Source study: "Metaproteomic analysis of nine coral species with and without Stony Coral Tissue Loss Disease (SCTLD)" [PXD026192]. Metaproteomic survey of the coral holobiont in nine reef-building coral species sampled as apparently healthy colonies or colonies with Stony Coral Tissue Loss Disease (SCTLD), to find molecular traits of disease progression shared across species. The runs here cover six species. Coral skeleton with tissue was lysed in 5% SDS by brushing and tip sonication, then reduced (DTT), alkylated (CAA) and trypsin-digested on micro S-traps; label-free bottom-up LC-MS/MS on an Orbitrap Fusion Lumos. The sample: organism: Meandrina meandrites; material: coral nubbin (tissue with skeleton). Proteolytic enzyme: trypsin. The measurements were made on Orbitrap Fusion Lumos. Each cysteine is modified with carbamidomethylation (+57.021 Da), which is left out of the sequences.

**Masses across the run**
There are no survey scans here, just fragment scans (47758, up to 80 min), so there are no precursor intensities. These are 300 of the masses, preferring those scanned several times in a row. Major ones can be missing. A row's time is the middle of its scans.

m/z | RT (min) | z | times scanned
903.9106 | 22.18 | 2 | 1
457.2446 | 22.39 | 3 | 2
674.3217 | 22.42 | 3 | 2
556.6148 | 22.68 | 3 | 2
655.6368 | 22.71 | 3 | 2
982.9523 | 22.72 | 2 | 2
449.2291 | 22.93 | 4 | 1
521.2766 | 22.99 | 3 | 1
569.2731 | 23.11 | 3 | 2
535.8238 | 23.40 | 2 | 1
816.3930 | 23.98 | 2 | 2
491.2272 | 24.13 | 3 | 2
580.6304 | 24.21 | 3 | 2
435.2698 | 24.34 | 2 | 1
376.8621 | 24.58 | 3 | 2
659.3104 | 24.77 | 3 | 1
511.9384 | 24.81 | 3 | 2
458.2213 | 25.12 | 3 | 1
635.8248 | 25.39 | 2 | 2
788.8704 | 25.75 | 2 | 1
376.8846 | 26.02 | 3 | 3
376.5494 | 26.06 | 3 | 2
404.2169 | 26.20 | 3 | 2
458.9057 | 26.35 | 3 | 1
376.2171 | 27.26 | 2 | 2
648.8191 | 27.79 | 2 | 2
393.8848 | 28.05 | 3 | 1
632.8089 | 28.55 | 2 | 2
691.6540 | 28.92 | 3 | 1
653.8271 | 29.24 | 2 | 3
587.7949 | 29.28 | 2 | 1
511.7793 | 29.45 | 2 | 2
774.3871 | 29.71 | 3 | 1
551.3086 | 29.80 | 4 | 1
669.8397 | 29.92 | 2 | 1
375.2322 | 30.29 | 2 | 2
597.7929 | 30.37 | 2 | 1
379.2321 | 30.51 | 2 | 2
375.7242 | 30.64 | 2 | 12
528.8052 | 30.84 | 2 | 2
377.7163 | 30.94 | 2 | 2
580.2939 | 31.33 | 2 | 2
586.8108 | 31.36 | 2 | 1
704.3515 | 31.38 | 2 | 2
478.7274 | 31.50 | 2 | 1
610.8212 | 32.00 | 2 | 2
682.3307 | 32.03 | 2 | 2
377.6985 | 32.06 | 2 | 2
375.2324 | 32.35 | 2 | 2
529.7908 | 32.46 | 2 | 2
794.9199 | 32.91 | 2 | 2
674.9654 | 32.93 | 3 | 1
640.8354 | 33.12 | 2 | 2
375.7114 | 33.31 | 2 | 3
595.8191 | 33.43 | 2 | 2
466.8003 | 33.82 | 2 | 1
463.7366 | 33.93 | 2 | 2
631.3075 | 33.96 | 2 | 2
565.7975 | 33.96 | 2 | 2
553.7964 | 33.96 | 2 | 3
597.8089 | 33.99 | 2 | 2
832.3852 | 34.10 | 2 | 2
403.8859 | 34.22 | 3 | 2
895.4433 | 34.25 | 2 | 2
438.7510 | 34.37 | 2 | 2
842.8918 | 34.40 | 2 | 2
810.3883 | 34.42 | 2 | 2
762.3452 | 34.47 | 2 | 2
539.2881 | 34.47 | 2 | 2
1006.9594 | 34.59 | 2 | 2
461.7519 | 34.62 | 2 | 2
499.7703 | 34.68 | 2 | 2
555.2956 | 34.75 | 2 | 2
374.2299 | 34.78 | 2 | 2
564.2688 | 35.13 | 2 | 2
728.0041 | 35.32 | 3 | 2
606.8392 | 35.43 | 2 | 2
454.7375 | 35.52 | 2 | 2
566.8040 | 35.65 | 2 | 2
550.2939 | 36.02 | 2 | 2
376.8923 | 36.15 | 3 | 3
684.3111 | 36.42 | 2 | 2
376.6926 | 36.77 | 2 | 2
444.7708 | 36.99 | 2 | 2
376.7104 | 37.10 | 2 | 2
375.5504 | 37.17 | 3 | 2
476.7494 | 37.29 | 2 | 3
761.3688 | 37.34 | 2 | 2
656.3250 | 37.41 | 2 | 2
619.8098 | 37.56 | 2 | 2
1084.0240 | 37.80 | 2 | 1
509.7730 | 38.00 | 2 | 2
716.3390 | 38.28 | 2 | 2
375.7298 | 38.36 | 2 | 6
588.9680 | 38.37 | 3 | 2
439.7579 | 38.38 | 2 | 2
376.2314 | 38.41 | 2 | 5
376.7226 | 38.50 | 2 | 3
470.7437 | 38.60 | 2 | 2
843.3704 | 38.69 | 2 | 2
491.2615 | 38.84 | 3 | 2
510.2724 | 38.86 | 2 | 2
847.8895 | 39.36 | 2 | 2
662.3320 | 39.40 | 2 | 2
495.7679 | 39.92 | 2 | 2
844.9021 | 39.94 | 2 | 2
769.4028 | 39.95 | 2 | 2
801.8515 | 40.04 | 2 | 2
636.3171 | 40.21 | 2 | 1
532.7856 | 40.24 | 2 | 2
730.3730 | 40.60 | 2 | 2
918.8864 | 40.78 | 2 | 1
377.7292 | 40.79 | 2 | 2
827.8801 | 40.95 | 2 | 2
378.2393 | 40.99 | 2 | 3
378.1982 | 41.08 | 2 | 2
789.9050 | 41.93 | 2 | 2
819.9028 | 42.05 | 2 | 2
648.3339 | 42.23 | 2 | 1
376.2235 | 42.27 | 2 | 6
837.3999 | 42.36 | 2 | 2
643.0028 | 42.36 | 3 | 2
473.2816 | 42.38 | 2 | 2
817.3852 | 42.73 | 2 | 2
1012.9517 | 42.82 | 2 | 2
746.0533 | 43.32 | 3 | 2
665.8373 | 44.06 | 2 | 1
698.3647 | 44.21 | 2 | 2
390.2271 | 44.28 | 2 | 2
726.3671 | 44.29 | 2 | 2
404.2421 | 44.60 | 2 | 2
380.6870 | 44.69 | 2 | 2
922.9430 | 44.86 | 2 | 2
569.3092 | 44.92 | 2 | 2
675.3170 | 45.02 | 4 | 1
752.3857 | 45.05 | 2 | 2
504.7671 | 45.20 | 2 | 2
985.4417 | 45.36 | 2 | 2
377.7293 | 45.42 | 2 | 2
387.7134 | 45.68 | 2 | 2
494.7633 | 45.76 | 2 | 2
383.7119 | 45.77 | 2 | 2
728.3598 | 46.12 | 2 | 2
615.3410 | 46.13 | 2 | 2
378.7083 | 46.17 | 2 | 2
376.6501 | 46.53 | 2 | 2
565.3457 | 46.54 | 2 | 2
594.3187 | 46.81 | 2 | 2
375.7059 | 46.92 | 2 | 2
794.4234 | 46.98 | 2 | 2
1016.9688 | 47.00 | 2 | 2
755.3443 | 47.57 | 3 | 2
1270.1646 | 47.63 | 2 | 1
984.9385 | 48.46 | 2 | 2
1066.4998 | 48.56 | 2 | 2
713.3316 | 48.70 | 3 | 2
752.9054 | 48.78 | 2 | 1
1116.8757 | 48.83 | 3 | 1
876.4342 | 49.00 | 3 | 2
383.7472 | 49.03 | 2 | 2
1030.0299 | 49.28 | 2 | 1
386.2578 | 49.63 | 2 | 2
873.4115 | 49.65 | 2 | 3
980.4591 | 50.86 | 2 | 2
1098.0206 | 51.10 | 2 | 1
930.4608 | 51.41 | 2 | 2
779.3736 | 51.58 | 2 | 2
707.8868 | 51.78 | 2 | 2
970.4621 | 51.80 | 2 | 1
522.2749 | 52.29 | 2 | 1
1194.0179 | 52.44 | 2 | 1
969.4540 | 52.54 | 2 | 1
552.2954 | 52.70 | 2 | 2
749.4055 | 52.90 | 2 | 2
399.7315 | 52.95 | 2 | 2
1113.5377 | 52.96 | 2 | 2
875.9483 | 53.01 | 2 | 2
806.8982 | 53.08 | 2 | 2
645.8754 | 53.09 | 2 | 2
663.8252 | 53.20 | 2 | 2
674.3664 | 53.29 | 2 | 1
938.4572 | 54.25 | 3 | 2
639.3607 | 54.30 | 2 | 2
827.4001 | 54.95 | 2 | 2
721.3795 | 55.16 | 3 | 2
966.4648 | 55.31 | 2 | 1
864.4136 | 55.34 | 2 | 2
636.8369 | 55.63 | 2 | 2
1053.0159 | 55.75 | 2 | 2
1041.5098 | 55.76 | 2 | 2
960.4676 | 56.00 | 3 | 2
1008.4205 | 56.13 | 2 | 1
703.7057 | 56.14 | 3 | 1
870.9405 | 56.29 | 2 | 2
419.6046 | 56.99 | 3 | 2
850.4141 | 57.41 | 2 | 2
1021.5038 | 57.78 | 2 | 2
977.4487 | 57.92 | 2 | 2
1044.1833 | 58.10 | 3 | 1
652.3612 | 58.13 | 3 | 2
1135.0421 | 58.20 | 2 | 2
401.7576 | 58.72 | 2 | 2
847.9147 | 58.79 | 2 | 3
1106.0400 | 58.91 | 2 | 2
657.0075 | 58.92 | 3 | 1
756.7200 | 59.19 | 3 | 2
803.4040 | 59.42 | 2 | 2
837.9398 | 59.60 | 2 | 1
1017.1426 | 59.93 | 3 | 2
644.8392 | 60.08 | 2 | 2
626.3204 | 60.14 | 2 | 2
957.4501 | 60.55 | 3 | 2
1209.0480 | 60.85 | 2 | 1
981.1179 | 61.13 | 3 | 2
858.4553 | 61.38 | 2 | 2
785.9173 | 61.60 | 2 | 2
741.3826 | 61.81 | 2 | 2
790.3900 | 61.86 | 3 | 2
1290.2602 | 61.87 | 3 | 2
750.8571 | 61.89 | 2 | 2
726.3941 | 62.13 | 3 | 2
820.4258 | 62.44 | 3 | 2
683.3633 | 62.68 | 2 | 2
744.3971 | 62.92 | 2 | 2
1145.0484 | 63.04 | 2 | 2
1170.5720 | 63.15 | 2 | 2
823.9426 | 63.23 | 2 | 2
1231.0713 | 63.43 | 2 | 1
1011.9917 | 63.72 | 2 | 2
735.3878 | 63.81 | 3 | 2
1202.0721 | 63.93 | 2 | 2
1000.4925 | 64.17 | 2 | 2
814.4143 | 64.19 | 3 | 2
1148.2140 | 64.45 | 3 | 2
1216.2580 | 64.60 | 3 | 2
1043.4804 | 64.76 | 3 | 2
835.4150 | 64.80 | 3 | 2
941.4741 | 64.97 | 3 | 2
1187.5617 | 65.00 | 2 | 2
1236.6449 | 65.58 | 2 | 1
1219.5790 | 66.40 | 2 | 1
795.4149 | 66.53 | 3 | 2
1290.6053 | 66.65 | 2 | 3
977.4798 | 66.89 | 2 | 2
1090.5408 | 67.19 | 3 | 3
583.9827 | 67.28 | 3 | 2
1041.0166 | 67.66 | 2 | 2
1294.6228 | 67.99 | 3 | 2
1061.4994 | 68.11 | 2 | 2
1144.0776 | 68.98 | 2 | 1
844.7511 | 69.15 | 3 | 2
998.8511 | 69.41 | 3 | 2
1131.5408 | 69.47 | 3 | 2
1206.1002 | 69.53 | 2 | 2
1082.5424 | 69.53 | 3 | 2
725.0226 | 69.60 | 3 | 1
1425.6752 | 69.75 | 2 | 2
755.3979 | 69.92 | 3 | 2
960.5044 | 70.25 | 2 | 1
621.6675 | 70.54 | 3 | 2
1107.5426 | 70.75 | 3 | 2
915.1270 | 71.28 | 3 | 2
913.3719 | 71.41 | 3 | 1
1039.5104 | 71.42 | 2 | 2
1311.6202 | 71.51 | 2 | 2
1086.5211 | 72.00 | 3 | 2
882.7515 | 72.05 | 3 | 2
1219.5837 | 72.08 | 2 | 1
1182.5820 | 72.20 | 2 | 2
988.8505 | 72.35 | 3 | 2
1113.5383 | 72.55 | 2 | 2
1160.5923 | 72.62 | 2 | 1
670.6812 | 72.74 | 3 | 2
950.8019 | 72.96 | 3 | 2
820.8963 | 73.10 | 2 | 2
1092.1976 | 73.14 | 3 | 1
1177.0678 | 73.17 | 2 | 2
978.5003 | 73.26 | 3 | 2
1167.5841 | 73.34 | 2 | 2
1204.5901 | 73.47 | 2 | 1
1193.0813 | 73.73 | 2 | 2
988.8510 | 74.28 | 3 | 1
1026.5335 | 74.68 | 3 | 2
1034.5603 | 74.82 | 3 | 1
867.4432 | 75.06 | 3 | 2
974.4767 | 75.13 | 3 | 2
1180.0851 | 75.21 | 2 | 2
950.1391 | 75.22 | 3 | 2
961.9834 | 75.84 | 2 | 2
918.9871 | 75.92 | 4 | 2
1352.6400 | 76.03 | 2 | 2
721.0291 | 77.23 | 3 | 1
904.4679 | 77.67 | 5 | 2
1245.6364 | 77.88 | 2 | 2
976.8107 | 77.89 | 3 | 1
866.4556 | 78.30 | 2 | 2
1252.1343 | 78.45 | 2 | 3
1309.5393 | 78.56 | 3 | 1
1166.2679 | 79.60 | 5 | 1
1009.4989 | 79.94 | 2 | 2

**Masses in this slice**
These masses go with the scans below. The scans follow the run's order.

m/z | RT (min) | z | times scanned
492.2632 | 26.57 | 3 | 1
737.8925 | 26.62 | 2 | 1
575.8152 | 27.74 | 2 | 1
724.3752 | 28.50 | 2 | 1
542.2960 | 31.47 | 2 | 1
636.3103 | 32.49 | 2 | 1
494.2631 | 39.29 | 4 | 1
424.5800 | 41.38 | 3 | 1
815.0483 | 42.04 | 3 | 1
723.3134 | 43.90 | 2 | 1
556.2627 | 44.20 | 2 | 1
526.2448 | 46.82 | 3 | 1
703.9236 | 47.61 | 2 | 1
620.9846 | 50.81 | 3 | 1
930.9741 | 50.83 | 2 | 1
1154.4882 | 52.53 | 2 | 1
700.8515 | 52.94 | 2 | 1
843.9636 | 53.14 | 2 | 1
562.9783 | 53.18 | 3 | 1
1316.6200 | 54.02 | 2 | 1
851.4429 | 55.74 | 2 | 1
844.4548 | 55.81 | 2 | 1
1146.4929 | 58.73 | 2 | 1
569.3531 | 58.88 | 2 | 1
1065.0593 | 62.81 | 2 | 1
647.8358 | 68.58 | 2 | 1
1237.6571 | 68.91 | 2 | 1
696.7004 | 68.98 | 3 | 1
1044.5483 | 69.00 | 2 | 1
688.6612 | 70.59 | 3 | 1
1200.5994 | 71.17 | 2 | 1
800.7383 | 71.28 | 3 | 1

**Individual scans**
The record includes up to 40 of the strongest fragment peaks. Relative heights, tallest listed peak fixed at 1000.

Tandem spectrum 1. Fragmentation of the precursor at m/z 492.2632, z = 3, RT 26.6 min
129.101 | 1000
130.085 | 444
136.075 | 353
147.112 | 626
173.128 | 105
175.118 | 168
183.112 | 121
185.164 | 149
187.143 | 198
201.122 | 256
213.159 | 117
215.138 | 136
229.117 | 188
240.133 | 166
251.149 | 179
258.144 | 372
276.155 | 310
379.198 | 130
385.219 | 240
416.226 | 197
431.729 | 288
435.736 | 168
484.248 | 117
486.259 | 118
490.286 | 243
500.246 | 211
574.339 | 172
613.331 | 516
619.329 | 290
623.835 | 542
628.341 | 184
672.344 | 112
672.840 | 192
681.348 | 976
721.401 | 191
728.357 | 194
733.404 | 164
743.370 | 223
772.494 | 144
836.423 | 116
Suggested sequence: LDLRDDKETLEK
Confidence: near certain, 99%
Labelled peaks: [(129.10, "y1-H2O"), (130.09, "y1-NH3"), (147.11, "y1"), (187.14, "TL-CO internal"), (201.12, "a2"), (215.14, "TL internal"), (229.12, "b2"), (258.14, "y2-H2O"), (276.16, "y2"), (385.22, "DLR internal"), (416.23, "y10+++"), (431.73, "y7++"), (484.25, "b8-H2O++"), (486.26, "precursor-H2O+++"), (490.29, "y4"), (500.25, "DLRD internal"), (613.33, "b5"), (619.33, "y5"), (623.84, "y10++"), (672.34, "y11-H2O++"), (672.84, "y11-NH3++"), (681.35, "y11++"), (728.36, "b6")]

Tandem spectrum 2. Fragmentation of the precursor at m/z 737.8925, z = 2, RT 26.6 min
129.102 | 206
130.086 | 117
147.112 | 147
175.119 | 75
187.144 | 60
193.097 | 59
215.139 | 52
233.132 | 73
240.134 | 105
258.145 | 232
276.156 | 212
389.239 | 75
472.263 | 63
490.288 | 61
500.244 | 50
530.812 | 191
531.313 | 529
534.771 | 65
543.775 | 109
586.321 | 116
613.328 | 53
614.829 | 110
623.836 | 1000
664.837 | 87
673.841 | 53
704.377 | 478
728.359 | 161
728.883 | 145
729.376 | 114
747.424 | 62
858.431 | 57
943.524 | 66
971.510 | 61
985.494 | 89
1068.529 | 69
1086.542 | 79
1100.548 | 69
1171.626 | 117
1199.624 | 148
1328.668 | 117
Same neutral mass as scan 1, at another charge and at about the same time. The peaks in common include that scan's b5, b6, y1, y2, y4 and y10++.
Suggested sequence: LDLRDDKETLEK
Confidence: near certain, 99%
Labelled peaks: [(129.10, "y1-H2O"), (130.09, "y1-NH3"), (147.11, "y1"), (187.14, "TL-CO internal"), (215.14, "TL internal"), (258.15, "y2-H2O"), (276.16, "y2"), (389.24, "y3"), (490.29, "y4"), (500.24, "DLRD internal"), (534.77, "b9-H2O++"), (543.78, "b9++"), (613.33, "b5"), (614.83, "y10-H2O++"), (623.84, "y10++"), (664.84, "b11++"), (728.36, "b6"), (728.88, "precursor-H2O++"), (729.38, "precursor-NH3++"), (747.42, "y6"), (985.49, "b8"), (1068.53, "b9-H2O"), (1086.54, "b9"), (1171.63, "a10"), (1199.62, "b10"), (1328.67, "b11")]

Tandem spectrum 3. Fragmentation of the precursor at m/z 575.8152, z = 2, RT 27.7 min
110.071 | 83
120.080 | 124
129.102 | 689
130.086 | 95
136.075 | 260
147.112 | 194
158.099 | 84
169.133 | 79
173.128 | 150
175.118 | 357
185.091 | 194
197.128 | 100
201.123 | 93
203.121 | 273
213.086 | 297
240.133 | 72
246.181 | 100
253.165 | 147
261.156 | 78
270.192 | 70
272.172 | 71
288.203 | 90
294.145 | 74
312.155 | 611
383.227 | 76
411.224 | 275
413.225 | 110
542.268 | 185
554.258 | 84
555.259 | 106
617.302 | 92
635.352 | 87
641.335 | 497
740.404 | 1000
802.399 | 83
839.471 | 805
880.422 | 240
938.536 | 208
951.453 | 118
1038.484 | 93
Suggested sequence: DPVVVVETRH
Confidence: near certain, 99%
Labelled peaks: [(110.07, "imm H"), (169.13, "PV-CO internal"), (185.09, "a2"), (197.13, "PV internal"), (213.09, "b2"), (294.15, "b3-H2O"), (312.16, "b3"), (383.23, "a4"), (411.22, "b4"), (413.23, "y3"), (542.27, "y4"), (641.34, "y5"), (740.40, "y6"), (839.47, "y7"), (938.54, "y8")]

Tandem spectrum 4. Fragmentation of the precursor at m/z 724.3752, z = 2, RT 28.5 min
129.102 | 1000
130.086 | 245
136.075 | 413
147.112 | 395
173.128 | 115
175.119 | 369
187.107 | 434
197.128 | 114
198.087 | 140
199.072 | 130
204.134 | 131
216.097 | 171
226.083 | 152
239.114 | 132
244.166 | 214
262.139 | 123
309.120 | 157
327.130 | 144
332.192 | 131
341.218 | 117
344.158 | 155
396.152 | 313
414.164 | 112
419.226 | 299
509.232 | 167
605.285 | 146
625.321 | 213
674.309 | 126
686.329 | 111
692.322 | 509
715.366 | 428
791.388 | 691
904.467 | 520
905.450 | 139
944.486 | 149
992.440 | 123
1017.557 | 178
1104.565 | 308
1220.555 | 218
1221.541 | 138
Suggested sequence: QSQSLIVSGESGAGK
Confidence: near certain, 99%
Labelled peaks: [(129.10, "y1-H2O"), (130.09, "y1-NH3"), (147.11, "y1"), (187.11, "y2-NH3"), (198.09, "b2-H2O"), (199.07, "b2-NH3"), (204.13, "y2"), (216.10, "b2"), (327.13, "b3-NH3"), (332.19, "y4"), (344.16, "b3"), (414.16, "b4-NH3"), (419.23, "y5"), (605.29, "y7"), (674.31, "y8-H2O"), (692.32, "y8"), (715.37, "precursor-H2O++"), (791.39, "y9"), (904.47, "y10"), (1017.56, "y11")]

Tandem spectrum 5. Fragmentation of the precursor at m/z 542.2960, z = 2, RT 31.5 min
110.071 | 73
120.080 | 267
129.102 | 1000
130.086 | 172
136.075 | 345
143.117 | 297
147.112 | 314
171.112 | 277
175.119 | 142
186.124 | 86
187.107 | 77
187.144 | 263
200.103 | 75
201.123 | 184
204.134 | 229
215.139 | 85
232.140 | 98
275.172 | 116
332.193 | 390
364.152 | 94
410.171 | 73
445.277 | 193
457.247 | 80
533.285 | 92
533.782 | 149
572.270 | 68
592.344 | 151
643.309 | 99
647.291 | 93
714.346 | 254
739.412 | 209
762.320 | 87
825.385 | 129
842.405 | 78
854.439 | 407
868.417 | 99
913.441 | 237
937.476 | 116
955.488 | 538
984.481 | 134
Suggested sequence: KTDFFIGAGK
Confidence: near certain, 99%
Labelled peaks: [(120.08, "imm F"), (129.10, "y1-H2O"), (130.09, "y1-NH3"), (143.12, "IG-CO internal"), (147.11, "y1"), (171.11, "IG internal"), (186.12, "y2-H2O"), (187.11, "y2-NH3"), (204.13, "y2"), (275.17, "y3"), (332.19, "y4"), (364.15, "TDF internal"), (410.17, "DFF internal"), (445.28, "y5"), (533.29, "precursor-H2O++"), (533.78, "precursor-NH3++"), (592.34, "y6"), (739.41, "y7"), (854.44, "y8"), (937.48, "b9"), (955.49, "y9")]

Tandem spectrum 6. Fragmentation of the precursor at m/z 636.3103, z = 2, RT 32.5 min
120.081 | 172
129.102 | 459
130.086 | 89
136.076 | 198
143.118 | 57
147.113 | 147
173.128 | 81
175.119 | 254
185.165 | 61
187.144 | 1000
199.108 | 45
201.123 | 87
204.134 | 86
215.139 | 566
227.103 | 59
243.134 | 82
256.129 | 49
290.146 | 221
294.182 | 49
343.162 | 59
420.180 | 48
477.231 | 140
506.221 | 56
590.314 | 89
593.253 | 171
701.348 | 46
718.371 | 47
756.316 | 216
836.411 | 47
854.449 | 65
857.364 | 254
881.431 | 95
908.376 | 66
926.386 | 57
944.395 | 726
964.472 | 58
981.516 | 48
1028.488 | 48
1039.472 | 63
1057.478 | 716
Suggested sequence: TIISTYSTDDR
Confidence: near certain, 99%
Labelled peaks: [(136.08, "imm Y"), (173.13, "IS-CO internal"), (175.12, "y1"), (187.14, "a2"), (201.12, "IS internal"), (215.14, "b2"), (290.15, "y2"), (420.18, "y7-H2O++"), (506.22, "y4"), (593.25, "y5"), (756.32, "y6"), (857.36, "y7"), (926.39, "y8-H2O"), (944.40, "y8"), (1039.47, "y9-H2O"), (1057.48, "y9")]

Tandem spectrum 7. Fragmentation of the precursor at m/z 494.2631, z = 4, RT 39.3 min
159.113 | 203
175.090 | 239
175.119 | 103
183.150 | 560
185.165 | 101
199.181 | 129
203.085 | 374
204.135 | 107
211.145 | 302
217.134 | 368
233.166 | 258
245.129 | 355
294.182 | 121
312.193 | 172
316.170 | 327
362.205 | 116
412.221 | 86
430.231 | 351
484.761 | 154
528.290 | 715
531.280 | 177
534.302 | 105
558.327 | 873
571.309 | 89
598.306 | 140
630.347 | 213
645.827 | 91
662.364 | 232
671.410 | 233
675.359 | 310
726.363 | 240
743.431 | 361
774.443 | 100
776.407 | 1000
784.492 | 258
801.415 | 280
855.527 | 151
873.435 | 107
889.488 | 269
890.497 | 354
Suggested sequence: no peptide assigned

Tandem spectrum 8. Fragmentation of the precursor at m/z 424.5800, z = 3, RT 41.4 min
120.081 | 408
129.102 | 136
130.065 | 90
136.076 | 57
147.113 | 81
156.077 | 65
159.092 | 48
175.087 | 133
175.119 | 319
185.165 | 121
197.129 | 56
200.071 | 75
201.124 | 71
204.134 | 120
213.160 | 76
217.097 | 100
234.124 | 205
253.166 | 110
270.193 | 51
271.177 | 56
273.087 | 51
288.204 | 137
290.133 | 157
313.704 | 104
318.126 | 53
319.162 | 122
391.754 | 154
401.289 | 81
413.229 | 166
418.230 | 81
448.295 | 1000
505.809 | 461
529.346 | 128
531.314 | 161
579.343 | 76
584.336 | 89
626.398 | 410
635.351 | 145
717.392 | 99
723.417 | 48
Suggested sequence: NFDLRPGAIIR
Confidence: near certain, 99%
Labelled peaks: [(120.08, "imm F"), (175.12, "y1"), (234.12, "a2"), (270.19, "y2-H2O"), (271.18, "y2-NH3"), (288.20, "y2"), (313.70, "y6++"), (391.75, "y7++"), (401.29, "y3"), (448.30, "y8++"), (505.81, "y9++"), (529.35, "y5"), (579.34, "y10++"), (626.40, "y6")]

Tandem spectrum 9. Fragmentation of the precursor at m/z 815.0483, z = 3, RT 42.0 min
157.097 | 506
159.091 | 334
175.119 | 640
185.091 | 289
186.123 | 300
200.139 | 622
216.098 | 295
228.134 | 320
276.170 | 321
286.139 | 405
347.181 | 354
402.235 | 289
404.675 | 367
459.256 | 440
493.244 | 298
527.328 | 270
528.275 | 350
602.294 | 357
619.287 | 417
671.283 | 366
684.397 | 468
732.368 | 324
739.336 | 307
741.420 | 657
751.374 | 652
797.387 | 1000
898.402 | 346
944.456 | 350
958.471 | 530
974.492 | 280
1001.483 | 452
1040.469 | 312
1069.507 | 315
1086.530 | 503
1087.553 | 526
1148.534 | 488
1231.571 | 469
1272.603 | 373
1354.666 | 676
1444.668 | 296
Suggested sequence: NIHGDTPYHIM[+15.9949]FGPDICGPGTK
Confidence: very likely, 90%
Labelled peaks: [(200.14, "a2"), (228.13, "b2"), (347.18, "b3-H2O"), (402.24, "y4"), (459.26, "y5"), (619.29, "y6"), (732.37, "y7"), (739.34, "y20+++"), (898.40, "b8"), (944.46, "y9"), (1001.48, "y10"), (1148.53, "b10"), (1231.57, "y12-CH4SO")]

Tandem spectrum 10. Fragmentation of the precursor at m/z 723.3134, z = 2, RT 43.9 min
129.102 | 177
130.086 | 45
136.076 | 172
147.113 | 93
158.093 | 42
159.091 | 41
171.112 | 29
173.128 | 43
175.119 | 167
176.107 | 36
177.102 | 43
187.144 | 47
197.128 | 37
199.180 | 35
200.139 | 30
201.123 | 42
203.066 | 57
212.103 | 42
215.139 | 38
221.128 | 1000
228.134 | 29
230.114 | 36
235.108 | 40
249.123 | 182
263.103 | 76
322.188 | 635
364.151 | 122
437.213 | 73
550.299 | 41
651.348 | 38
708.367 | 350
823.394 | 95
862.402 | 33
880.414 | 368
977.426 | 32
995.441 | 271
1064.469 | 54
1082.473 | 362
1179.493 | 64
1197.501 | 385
Suggested sequence: TFDSN[+0.9840]GDGTIDFR
Confidence: near certain, 99%
Labelled peaks: [(158.09, "y1-NH3"), (175.12, "y1"), (187.14, "TI-CO internal"), (197.13, "TI-H2O internal"), (203.07, "DS internal"), (215.14, "TI internal"), (221.13, "a2"), (235.11, "FD-CO internal"), (249.12, "b2"), (263.10, "FD internal"), (322.19, "y2"), (364.15, "b3"), (437.21, "y3"), (550.30, "y4"), (651.35, "y5"), (708.37, "y6"), (823.39, "y7"), (862.40, "y8-H2O"), (880.41, "y8"), (977.43, "y9-H2O"), (995.44, "y9"), (1064.47, "y10-H2O"), (1082.47, "y10"), (1179.49, "y11-H2O"), (1197.50, "y11")]

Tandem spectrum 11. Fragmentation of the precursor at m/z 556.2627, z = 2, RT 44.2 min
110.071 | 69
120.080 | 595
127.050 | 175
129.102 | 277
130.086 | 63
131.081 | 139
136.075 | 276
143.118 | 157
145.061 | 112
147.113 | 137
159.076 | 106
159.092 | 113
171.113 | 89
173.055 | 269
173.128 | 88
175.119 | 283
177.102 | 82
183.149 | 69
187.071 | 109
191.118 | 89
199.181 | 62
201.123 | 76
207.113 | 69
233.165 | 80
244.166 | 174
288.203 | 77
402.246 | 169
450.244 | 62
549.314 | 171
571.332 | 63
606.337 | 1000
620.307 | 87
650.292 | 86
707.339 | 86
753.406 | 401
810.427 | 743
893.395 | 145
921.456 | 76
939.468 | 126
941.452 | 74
Suggested sequence: GDEGFGFNIR
Confidence: near certain, 99%
Labelled peaks: [(120.08, "imm F"), (145.06, "a2"), (159.08, "EG-CO internal"), (173.06, "b2"), (175.12, "y1"), (187.07, "EG internal"), (288.20, "y2"), (402.25, "y3"), (549.31, "y4"), (606.34, "y5"), (753.41, "y6"), (810.43, "y7"), (921.46, "y8-H2O"), (939.47, "y8")]

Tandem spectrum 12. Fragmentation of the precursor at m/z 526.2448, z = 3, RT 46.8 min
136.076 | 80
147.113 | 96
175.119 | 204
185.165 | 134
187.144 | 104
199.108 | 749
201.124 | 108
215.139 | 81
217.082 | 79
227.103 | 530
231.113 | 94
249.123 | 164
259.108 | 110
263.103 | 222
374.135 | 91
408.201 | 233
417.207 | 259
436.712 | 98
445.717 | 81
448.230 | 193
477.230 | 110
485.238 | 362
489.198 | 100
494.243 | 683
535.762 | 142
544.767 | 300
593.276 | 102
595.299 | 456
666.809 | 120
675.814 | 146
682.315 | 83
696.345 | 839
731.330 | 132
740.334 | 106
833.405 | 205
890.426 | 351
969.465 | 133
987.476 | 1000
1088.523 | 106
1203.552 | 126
Suggested sequence: PEFDTPGHTFSWR
Confidence: near certain, 99%
Labelled peaks: [(175.12, "y1"), (199.11, "a2"), (217.08, "DT internal"), (227.10, "b2"), (231.11, "TF-H2O internal"), (249.12, "TF internal"), (263.10, "FD internal"), (408.20, "y6-H2O++"), (417.21, "y6++"), (436.71, "y7-H2O++"), (445.72, "y7++"), (448.23, "y3"), (485.24, "y8-H2O++"), (489.20, "b4"), (494.24, "y8++"), (535.76, "y9-H2O++"), (544.77, "y9++"), (593.28, "y10-H2O++"), (595.30, "y4"), (666.81, "y11-H2O++"), (675.81, "y11++"), (696.35, "y5"), (731.33, "y12-H2O++"), (740.33, "y12++"), (833.41, "y6"), (890.43, "y7"), (969.47, "y8-H2O"), (987.48, "y8"), (1088.52, "y9"), (1203.55, "y10")]

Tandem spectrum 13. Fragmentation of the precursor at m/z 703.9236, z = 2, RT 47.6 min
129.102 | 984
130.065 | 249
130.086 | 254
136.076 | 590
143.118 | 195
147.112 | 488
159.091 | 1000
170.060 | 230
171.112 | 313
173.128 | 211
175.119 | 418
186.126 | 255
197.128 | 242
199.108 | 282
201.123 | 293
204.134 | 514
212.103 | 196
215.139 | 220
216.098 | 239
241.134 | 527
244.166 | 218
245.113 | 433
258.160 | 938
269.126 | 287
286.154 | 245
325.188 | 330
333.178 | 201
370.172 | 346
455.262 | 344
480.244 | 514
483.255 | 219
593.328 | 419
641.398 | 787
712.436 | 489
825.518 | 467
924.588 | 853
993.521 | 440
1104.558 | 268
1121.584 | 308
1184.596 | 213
Suggested sequence: TPNGIVLAPVQLGK
Confidence: near certain, 99%
Labelled peaks: [(129.10, "y1-H2O"), (130.09, "y1-NH3"), (147.11, "y1"), (171.11, "a2"), (199.11, "b2"), (204.13, "y2"), (269.13, "PNG internal"), (325.19, "PVQ internal"), (370.17, "b4"), (455.26, "a5"), (483.26, "b5"), (641.40, "y6"), (712.44, "y7"), (825.52, "y8"), (924.59, "y9")]

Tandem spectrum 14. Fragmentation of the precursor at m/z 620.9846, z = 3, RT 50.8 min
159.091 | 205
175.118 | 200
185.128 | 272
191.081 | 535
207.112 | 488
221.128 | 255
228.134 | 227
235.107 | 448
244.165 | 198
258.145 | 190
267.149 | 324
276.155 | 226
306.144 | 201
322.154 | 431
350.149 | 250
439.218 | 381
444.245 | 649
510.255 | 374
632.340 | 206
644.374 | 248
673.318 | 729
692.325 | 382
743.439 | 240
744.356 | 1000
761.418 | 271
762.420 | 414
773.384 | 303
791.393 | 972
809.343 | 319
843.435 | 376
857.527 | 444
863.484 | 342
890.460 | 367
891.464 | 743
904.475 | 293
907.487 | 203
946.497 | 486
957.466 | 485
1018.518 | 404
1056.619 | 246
Suggested sequence: KFDEATVLNVAYAYEK
Confidence: near certain, 99%
Labelled peaks: [(258.15, "y2-H2O"), (276.16, "y2"), (306.14, "AYA internal"), (439.22, "y3"), (510.26, "y4"), (673.32, "y5"), (692.33, "b6"), (744.36, "y6"), (773.38, "b7-H2O"), (791.39, "b7"), (904.48, "b8"), (957.47, "y8"), (1018.52, "b9")]

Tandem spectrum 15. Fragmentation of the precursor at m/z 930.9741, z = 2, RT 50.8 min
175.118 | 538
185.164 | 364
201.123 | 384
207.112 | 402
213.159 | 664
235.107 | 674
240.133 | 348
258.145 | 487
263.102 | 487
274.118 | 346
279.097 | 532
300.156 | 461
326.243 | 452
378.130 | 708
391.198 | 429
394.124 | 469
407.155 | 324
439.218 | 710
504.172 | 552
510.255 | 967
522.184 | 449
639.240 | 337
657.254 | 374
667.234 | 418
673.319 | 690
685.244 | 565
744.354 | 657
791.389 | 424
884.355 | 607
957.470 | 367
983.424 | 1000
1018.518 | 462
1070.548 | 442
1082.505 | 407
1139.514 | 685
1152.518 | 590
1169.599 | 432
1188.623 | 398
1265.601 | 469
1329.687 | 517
Same neutral mass as scan 14, in a different charge state and at about the same time. The peaks in common include that scan's b7, b9, y3, y4, y5, y6 and y8.
Suggested sequence: KFDEATVLNVAYAYEK
Confidence: near certain, 99%
Labelled peaks: [(258.15, "y2-H2O"), (391.20, "b3"), (439.22, "y3"), (510.26, "y4"), (673.32, "y5"), (744.35, "y6"), (791.39, "b7"), (957.47, "y8"), (1018.52, "b9"), (1070.55, "y9"), (1188.62, "b11")]

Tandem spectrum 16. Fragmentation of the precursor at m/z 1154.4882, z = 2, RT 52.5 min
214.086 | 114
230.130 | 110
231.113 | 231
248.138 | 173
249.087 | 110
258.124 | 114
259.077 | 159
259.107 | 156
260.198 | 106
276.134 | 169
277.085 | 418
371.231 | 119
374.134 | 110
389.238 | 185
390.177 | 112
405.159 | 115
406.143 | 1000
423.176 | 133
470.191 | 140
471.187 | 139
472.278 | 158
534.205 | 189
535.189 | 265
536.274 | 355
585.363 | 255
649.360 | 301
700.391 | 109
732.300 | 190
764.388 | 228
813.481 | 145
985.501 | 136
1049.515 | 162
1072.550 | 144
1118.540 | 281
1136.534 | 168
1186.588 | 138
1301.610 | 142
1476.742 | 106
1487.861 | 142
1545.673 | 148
Suggested sequence: QFM[+15.9949]EFDEDNSGDIDIM[+15.9949]ELK
Confidence: near certain, 99%
Labelled peaks: [(248.14, "a2"), (258.12, "b2-H2O"), (259.11, "b2-NH3"), (260.20, "y2"), (276.13, "b2"), (277.09, "M[+15.9949]E internal"), (371.23, "y3-H2O"), (389.24, "y3"), (405.16, "b3-H2O"), (406.14, "b3-NH3"), (423.18, "b3"), (472.28, "y4-CH4SO"), (534.21, "b4-H2O"), (535.19, "b4-NH3"), (536.27, "y4"), (585.36, "y5-CH4SO"), (649.36, "y5"), (700.39, "y6-CH4SO"), (764.39, "y6"), (1049.52, "y9"), (1072.55, "y10-CH4SO"), (1118.54, "y10-H2O"), (1136.53, "y10"), (1186.59, "y11-CH4SO")]

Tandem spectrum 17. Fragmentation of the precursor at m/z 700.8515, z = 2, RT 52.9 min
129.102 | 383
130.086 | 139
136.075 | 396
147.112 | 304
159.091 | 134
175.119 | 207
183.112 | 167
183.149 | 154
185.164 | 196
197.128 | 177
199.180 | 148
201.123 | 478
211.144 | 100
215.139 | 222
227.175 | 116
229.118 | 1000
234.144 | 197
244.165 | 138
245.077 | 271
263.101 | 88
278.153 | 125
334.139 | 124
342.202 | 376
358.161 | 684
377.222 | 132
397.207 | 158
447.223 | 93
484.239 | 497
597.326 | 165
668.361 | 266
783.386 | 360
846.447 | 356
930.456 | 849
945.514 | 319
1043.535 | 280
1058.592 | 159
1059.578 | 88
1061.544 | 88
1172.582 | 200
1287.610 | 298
Suggested sequence: IDEIFDAISYSK
Confidence: near certain, 99%
Labelled peaks: [(129.10, "y1-H2O"), (130.09, "y1-NH3"), (136.08, "imm Y"), (147.11, "y1"), (201.12, "a2"), (229.12, "b2"), (234.14, "y2"), (245.08, "DE internal"), (263.10, "FD internal"), (334.14, "FDA internal"), (358.16, "b3"), (397.21, "y3"), (447.22, "IFDA internal"), (484.24, "y4"), (597.33, "y5"), (668.36, "y6"), (783.39, "y7"), (930.46, "y8"), (1043.54, "y9"), (1172.58, "y10"), (1287.61, "y11")]

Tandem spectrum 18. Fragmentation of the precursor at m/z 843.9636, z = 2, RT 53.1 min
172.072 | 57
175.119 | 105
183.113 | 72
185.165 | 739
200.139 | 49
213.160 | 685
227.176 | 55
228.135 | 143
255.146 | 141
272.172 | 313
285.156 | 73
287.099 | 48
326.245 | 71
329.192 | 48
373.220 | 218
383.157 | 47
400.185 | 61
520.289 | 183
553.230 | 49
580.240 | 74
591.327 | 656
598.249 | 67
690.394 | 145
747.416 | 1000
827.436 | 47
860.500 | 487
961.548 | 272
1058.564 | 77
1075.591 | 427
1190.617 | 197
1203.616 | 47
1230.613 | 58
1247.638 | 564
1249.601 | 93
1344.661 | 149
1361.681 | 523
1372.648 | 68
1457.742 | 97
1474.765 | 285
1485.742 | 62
Suggested sequence: LVLNGDNTLGVAFTPR
Confidence: near certain, 99%
Labelled peaks: [(172.07, "NG internal"), (175.12, "y1"), (185.17, "a2"), (200.14, "LN-CO internal"), (213.16, "b2"), (228.14, "LN internal"), (255.15, "y2-NH3"), (272.17, "y2"), (285.16, "LNG internal"), (287.10, "NGD internal"), (326.25, "b3"), (373.22, "y3"), (400.19, "LNGD internal"), (520.29, "y4"), (591.33, "y5"), (690.39, "y6"), (747.42, "y7"), (860.50, "y8"), (961.55, "y9"), (1058.56, "y10-NH3"), (1075.59, "y10"), (1190.62, "y11"), (1230.61, "y12-NH3"), (1247.64, "y12"), (1344.66, "y13-NH3"), (1361.68, "y13"), (1457.74, "y14-NH3"), (1474.77, "y14")]

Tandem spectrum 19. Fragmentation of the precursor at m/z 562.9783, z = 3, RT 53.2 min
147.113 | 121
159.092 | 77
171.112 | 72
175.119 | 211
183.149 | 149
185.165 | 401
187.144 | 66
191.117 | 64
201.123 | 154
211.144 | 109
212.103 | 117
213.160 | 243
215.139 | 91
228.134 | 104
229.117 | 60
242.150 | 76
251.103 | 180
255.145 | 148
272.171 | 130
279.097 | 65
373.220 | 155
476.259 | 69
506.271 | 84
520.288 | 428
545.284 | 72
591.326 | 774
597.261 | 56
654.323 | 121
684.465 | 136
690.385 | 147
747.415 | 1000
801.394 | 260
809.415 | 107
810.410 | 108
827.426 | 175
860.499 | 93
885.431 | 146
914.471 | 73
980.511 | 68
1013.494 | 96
Same neutral mass as scan 18, in a different charge state and at about the same time. Shared peaks include scan 18's b2, y1, y2, y3, y4, y5, y7 and y8.
Suggested sequence: LVLNGDNTLGVAFTPR
Confidence: near certain, 99%
Labelled peaks: [(171.11, "LG internal"), (175.12, "y1"), (185.17, "a2"), (187.14, "TL-CO internal"), (213.16, "b2"), (215.14, "TL internal"), (228.13, "LN internal"), (255.15, "y2-NH3"), (272.17, "y2"), (373.22, "y3"), (520.29, "y4"), (591.33, "y5"), (747.42, "y7"), (809.42, "b8-H2O"), (827.43, "b8"), (860.50, "y8"), (980.51, "b10-NH3")]

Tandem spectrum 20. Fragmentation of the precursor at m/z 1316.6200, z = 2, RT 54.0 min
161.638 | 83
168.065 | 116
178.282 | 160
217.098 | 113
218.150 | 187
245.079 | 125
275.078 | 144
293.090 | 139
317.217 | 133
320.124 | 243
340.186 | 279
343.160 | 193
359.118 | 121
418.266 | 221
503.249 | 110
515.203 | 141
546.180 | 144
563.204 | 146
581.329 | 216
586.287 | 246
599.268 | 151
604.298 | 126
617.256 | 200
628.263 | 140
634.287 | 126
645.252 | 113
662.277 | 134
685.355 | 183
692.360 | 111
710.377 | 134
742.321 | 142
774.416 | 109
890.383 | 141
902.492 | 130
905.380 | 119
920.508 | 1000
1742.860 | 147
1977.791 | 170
Suggested sequence: FGEEN[+0.9840]VEVYHTNYQPLEYTVAK at M+1
Confidence: likely, 75%
Other contenders: FGEENVEVYHTN[+0.9840]YQPLEYTVAK at M+1, long shot, 5%; FGEENVEVYHTNYQ[+0.9840]PLEYTVAK at M+1, long shot, 5%; other, long shot, 15%
Labelled peaks (best match): [(218.15, "y2"), (317.22, "y3"), (340.19, "PLE internal"), (418.27, "y4"), (503.25, "PLEY internal"), (581.33, "y5"), (604.30, "PLEYT internal"), (692.36, "y6-H2O"), (710.38, "y6"), (902.49, "y8-H2O"), (920.51, "y8")]

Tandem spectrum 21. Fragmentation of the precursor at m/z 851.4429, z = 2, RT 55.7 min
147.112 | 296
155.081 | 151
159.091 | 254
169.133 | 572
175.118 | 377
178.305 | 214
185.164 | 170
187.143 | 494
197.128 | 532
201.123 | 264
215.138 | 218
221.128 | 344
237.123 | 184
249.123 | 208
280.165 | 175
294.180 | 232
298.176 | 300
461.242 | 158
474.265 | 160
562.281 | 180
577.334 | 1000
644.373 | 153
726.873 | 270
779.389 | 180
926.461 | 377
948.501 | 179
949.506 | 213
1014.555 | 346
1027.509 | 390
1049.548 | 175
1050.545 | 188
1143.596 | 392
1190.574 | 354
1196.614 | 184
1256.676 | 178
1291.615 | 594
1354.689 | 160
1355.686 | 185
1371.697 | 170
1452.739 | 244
Suggested sequence: SATADLEEQLAVLGER
Confidence: very likely, 90%
Labelled peaks: [(175.12, "y1"), (474.27, "y4"), (644.37, "y6"), (1014.56, "y9"), (1143.60, "y10"), (1256.68, "y11"), (1354.69, "y12-NH3"), (1355.69, "y12-NH3 M+1"), (1371.70, "y12")]

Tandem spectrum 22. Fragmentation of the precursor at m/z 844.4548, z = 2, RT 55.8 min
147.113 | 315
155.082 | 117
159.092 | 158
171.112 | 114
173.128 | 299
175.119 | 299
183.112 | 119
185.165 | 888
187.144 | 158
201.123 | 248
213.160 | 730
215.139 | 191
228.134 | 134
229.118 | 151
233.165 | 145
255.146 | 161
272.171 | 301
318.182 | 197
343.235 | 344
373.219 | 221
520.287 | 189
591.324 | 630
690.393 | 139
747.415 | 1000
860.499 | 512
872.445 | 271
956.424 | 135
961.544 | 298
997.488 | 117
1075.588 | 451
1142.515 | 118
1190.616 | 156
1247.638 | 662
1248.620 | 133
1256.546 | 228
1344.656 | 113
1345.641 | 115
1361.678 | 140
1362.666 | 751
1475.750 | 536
Compared with scan 19, the neutral mass is about 0.98 Da heavier. Recurring here: that scan's b2, y1, y2, y3, y4, y5, y7 and y8.
Suggested sequence: LVLN[+0.9840]GDNTLGVAFTPR
Confidence: near certain, 98%
Labelled peaks: [(171.11, "LG internal"), (175.12, "y1"), (185.17, "a2"), (187.14, "TL-CO internal"), (201.12, "LN[+0.9840]-CO internal"), (213.16, "b2"), (215.14, "TL internal"), (228.13, "GVA internal"), (229.12, "LN[+0.9840] internal"), (255.15, "y2-NH3"), (272.17, "y2"), (318.18, "VAF internal"), (373.22, "y3"), (520.29, "y4"), (591.32, "y5"), (690.39, "y6"), (747.42, "y7"), (860.50, "y8"), (961.54, "y9"), (1075.59, "y10"), (1190.62, "y11"), (1247.64, "y12"), (1344.66, "y13-H2O"), (1345.64, "y13-NH3"), (1362.67, "y13"), (1475.75, "y14")]

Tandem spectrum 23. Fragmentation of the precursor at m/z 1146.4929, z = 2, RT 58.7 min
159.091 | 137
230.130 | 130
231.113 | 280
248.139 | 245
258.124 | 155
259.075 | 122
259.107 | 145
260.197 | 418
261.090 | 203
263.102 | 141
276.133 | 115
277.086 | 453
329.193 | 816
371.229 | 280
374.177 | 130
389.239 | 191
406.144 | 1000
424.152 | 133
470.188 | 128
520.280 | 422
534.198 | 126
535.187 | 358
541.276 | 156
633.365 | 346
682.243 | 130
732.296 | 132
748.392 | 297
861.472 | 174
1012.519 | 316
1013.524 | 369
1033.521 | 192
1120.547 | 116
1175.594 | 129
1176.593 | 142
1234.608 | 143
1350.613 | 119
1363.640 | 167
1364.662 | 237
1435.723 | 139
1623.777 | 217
Against scan 16, this peptide measures about 15.99 Da lighter. Shared peaks include that scan's b2, y2 and y3. Shifted by that mass: scan 16's y4 to 520.28, y5 to 633.37, y6 to 748.39, y9 to 1033.52, y10 to 1120.55.
Suggested sequence: QFM[+15.9949]EFDEDNSGDIDIMELK
Confidence: near certain, 99%
Labelled peaks: [(248.14, "a2"), (258.12, "b2-H2O"), (259.08, "M[+15.9949]E-H2O internal"), (259.11, "b2-NH3"), (260.20, "y2"), (261.09, "ME internal"), (263.10, "FD internal"), (276.13, "b2"), (277.09, "M[+15.9949]E internal"), (371.23, "y3-H2O"), (374.18, "IME internal"), (389.24, "y3"), (406.14, "b3-NH3"), (424.15, "FM[+15.9949]E internal"), (520.28, "y4"), (534.20, "b4-H2O"), (535.19, "b4-NH3"), (633.37, "y5"), (682.24, "b5-NH3"), (748.39, "y6"), (861.47, "y7"), (1033.52, "y9"), (1120.55, "y10"), (1234.61, "y11")]

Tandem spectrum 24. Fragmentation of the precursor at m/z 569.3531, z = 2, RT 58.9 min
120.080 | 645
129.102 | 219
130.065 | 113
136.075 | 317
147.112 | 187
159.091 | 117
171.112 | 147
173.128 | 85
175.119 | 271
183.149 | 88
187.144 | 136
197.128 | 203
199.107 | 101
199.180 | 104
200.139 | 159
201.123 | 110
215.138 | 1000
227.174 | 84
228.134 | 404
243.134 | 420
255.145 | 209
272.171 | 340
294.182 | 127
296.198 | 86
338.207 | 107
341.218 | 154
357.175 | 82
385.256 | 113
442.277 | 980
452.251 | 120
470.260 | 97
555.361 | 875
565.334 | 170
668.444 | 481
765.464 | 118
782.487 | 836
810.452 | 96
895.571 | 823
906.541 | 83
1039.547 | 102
Suggested sequence: EILNLLGLPR
Confidence: near certain, 99%
Labelled peaks: [(171.11, "LG internal"), (175.12, "y1"), (199.18, "IL-CO internal"), (200.14, "LN-CO internal"), (215.14, "a2"), (227.17, "IL internal"), (228.13, "LN internal"), (243.13, "b2"), (255.15, "y2-NH3"), (272.17, "y2"), (338.21, "b3-H2O"), (341.22, "ILN internal"), (385.26, "y3"), (442.28, "y4"), (452.25, "b4-H2O"), (470.26, "b4"), (555.36, "y5"), (565.33, "b5-H2O"), (668.44, "y6"), (765.46, "y7-NH3"), (782.49, "y7"), (895.57, "y8")]

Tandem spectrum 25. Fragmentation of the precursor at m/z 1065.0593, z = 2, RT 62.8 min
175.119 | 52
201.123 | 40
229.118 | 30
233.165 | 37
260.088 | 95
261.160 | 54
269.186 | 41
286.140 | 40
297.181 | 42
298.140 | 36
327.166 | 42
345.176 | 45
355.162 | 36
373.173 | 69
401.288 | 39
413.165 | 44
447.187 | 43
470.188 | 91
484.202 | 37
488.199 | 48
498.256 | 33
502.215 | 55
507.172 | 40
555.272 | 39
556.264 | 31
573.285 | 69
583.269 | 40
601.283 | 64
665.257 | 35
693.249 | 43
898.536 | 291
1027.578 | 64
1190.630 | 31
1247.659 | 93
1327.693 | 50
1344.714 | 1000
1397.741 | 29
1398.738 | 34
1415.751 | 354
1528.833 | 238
Suggested sequence: not identified

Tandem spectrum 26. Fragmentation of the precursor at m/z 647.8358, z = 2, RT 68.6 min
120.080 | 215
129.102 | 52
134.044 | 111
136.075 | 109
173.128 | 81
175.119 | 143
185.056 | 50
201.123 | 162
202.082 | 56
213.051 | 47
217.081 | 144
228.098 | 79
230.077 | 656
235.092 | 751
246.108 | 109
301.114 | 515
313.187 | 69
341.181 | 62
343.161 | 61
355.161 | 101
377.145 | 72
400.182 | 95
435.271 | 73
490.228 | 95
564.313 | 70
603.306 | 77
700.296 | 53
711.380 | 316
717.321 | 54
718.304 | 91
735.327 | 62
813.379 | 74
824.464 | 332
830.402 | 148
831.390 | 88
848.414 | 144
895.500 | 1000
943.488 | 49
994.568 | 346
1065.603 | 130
Suggested sequence: SGTIFDNILVTD
Confidence: very likely, 90%
Labelled peaks: [(120.08, "imm F"), (134.04, "y1"), (217.08, "y2-H2O"), (228.10, "b3-H2O"), (235.09, "y2"), (246.11, "b3"), (341.18, "b4-H2O"), (343.16, "DNI internal"), (377.15, "FDN internal"), (490.23, "IFDN internal"), (717.32, "b7-H2O"), (718.30, "b7-NH3"), (735.33, "b7"), (830.40, "b8-H2O"), (831.39, "b8-NH3"), (848.41, "b8"), (943.49, "b9-H2O")]

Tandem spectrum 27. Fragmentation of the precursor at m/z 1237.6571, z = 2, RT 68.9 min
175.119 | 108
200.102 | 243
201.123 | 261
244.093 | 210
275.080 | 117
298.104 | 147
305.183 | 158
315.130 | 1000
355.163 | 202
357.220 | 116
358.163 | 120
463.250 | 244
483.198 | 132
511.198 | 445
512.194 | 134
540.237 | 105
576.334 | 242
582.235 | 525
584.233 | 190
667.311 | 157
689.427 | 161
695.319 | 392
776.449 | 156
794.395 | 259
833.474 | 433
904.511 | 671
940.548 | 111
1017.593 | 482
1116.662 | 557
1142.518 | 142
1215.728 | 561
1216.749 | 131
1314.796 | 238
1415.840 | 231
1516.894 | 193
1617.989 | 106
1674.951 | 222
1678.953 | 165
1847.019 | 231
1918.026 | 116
Suggested sequence: AQDIEAGDGTTTVVVIAGSLLSASAK
Confidence: near certain, 99%
Labelled peaks: [(200.10, "b2"), (201.12, "y2-NH3"), (244.09, "QD internal"), (298.10, "b3-NH3"), (305.18, "y3"), (315.13, "b3"), (358.16, "DIE internal"), (463.25, "y5"), (540.24, "b5-NH3"), (576.33, "y6"), (667.31, "b7-H2O"), (689.43, "y7"), (776.45, "y8"), (833.47, "y9"), (904.51, "y10"), (1017.59, "y11"), (1116.66, "y12"), (1215.73, "y13"), (1314.80, "y14"), (1415.84, "y15"), (1516.89, "y16"), (1674.95, "y18"), (1847.02, "y20"), (1918.03, "y21")]

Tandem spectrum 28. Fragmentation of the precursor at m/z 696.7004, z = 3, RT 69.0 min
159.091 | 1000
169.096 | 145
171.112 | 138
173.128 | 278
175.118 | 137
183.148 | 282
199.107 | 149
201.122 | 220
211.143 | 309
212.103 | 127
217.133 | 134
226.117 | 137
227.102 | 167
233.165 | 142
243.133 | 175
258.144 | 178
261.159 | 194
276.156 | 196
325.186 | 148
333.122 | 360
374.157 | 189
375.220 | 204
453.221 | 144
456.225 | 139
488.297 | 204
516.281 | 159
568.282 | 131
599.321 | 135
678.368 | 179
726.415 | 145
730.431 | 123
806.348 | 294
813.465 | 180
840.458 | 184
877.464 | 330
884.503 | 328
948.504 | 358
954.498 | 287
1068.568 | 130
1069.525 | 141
Suggested sequence: IPAFSPLNNWAM[+15.9949]ELLVEK
Confidence: near certain, 99%
Labelled peaks: [(159.09, "imm W"), (169.10, "PA internal"), (183.15, "a2"), (211.14, "b2"), (243.13, "EL internal"), (258.14, "y2-H2O"), (276.16, "y2"), (325.19, "PLN internal"), (375.22, "y3"), (516.28, "b5"), (726.42, "b7"), (730.43, "y6"), (813.47, "y7-CH4SO"), (840.46, "b8"), (877.46, "y7"), (884.50, "y8-CH4SO"), (948.50, "y8"), (954.50, "b9")]

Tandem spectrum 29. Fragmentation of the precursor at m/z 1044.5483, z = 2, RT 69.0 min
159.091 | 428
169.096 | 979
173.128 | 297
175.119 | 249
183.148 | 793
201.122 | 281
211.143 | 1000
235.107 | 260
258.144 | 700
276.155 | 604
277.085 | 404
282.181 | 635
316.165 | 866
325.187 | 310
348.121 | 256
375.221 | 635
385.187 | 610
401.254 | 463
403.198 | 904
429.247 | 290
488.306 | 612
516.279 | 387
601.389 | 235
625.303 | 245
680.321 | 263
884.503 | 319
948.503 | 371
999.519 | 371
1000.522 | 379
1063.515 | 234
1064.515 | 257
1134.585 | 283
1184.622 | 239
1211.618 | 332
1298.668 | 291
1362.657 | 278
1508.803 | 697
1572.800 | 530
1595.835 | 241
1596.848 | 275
Same neutral mass as scan 28, in a different charge state and at about the same time. The peaks in common include scan 28's b2, b5, y2, y3 and y8.
Suggested sequence: IPAFSPLNNWAM[+15.9949]ELLVEK
Confidence: near certain, 99%
Labelled peaks: [(159.09, "imm W"), (169.10, "PA internal"), (183.15, "a2"), (211.14, "b2"), (235.11, "FS internal"), (258.14, "y2-H2O"), (276.16, "y2"), (277.09, "M[+15.9949]E internal"), (282.18, "b3"), (316.17, "PAF internal"), (325.19, "PLN internal"), (348.12, "AM[+15.9949]E internal"), (375.22, "y3"), (401.25, "a4"), (403.20, "PAFS internal"), (429.25, "b4"), (488.31, "y4"), (516.28, "b5"), (601.39, "y5"), (625.30, "PLNNW internal"), (884.50, "y8-CH4SO"), (948.50, "y8"), (1134.59, "y9"), (1184.62, "y10-CH4SO"), (1211.62, "b11"), (1298.67, "y11-CH4SO"), (1362.66, "y11"), (1508.80, "y13-CH4SO"), (1572.80, "y13"), (1595.84, "y14-CH4SO"), (1596.85, "y14-CH4SO M+1")]

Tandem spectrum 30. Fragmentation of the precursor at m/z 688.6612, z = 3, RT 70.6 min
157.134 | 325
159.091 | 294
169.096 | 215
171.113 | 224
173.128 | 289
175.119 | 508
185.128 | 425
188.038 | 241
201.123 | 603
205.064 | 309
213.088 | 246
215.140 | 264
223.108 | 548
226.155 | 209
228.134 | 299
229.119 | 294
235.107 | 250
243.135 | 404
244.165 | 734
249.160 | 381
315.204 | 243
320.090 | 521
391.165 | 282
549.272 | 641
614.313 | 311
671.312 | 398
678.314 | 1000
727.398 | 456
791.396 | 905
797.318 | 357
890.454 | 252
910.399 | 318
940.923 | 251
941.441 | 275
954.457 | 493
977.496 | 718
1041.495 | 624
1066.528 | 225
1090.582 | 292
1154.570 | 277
Suggested sequence: GM[+15.9949]DVSFSGILSYIESM[+15.9949]APK
Confidence: near certain, 99%
Labelled peaks: [(169.10, "AP internal"), (171.11, "GI internal"), (173.13, "LS-CO internal"), (201.12, "LS internal"), (205.06, "b2"), (215.14, "IE-CO internal"), (223.11, "y4-NH3++"), (226.16, "y2-H2O"), (235.11, "SF internal"), (243.14, "IE internal"), (244.17, "y2"), (315.20, "y3"), (320.09, "b3"), (549.27, "y5"), (614.31, "y6-CH4SO"), (678.31, "y6"), (727.40, "y7-CH4SO"), (791.40, "y7"), (797.32, "b8"), (910.40, "b9"), (954.46, "y8"), (977.50, "y9-CH4SO"), (1041.50, "y9"), (1090.58, "y10-CH4SO"), (1154.57, "y10")]

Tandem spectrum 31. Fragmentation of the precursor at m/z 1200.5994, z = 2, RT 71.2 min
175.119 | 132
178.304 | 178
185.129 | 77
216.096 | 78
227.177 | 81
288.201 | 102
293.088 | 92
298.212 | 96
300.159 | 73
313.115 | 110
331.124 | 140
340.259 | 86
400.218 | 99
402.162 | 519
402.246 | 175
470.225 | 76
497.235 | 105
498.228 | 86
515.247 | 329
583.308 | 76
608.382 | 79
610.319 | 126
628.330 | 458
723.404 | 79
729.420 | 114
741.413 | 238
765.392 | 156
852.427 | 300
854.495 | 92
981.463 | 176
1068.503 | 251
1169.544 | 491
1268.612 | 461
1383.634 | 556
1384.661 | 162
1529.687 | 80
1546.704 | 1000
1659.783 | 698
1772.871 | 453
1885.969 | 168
Suggested sequence: DSQALLLLYDVTSESSFENIR
Confidence: near certain, 99%
Labelled peaks: [(175.12, "y1"), (185.13, "AL internal"), (227.18, "LL internal"), (288.20, "y2"), (298.21, "ALL internal"), (313.12, "b3-H2O"), (331.12, "b3"), (340.26, "LLL internal"), (400.22, "SQAL internal"), (402.16, "b4"), (402.25, "y3"), (497.24, "b5-H2O"), (515.25, "b5"), (610.32, "b6-H2O"), (628.33, "b6"), (723.40, "b7-H2O"), (741.41, "b7"), (765.39, "y6"), (852.43, "y7"), (854.50, "b8"), (981.46, "y8"), (1068.50, "y9"), (1169.54, "y10"), (1268.61, "y11"), (1383.63, "y12"), (1529.69, "y13-NH3"), (1546.70, "y13"), (1659.78, "y14"), (1772.87, "y15"), (1885.97, "y16")]

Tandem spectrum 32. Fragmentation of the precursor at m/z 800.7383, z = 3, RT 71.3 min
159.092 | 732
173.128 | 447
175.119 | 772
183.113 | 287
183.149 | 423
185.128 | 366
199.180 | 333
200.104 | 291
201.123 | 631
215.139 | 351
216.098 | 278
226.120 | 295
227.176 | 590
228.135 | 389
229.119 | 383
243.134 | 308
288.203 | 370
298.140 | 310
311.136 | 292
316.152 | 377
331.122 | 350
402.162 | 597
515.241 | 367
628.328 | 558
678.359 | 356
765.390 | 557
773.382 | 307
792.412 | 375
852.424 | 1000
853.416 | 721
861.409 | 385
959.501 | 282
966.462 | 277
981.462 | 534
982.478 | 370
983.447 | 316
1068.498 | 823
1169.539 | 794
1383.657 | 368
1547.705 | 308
Same neutral mass as scan 31, in a different charge state and at about the same time. Shared peaks include scan 31's y1, y2, y6, y7, y8, y9, y10 and y12.
Suggested sequence: DSQALLLLYDVTSESSFENIR
Confidence: near certain, 99%
Labelled peaks: [(173.13, "VT-CO internal"), (175.12, "y1"), (183.11, "VT-H2O internal"), (185.13, "AL internal"), (199.18, "LL-CO internal"), (200.10, "QA internal"), (201.12, "VT internal"), (216.10, "SQ internal"), (227.18, "LL internal"), (228.14, "NI internal"), (288.20, "y2"), (298.14, "DVT-H2O internal"), (316.15, "DVT internal"), (331.12, "b3"), (402.16, "b4"), (515.24, "b5"), (628.33, "b6"), (678.36, "y5"), (765.39, "y6"), (852.42, "y7"), (981.46, "y8"), (1068.50, "y9"), (1169.54, "y10"), (1383.66, "y12")]

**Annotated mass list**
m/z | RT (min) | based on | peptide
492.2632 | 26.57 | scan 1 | LDLRDDKETLEK
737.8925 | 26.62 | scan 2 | LDLRDDKETLEK
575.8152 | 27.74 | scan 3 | DPVVVVETRH
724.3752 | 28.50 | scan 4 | QSQSLIVSGESGAGK
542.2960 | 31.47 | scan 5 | KTDFFIGAGK
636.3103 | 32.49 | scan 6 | TIISTYSTDDR
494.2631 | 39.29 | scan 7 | not assigned
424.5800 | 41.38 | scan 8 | NFDLRPGAIIR
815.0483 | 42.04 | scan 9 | NIHGDTPYHIM[+15.9949]FGPDICGPGTK
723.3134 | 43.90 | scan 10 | TFDSN[+0.9840]GDGTIDFR
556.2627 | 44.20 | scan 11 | GDEGFGFNIR
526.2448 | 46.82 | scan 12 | PEFDTPGHTFSWR
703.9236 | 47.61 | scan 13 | TPNGIVLAPVQLGK
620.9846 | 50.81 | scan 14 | KFDEATVLNVAYAYEK
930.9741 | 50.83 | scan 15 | KFDEATVLNVAYAYEK
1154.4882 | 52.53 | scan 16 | QFM[+15.9949]EFDEDNSGDIDIM[+15.9949]ELK
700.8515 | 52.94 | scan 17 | IDEIFDAISYSK
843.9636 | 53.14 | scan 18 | LVLNGDNTLGVAFTPR
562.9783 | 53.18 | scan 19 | LVLNGDNTLGVAFTPR
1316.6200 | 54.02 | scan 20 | FGEEN[+0.9840]VEVYHTNYQPLEYTVAK at M+1 (uncertain)
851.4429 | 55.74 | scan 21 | SATADLEEQLAVLGER
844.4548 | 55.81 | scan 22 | LVLN[+0.9840]GDNTLGVAFTPR
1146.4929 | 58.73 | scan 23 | QFM[+15.9949]EFDEDNSGDIDIMELK
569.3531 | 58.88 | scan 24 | EILNLLGLPR
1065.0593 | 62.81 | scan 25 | not assigned
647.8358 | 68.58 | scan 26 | SGTIFDNILVTD
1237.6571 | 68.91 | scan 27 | AQDIEAGDGTTTVVVIAGSLLSASAK
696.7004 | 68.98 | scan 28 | IPAFSPLNNWAM[+15.9949]ELLVEK
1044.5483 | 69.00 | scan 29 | IPAFSPLNNWAM[+15.9949]ELLVEK
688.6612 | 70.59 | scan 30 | GM[+15.9949]DVSFSGILSYIESM[+15.9949]APK
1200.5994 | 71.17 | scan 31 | DSQALLLLYDVTSESSFENIR
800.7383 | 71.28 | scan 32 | DSQALLLLYDVTSESSFENIR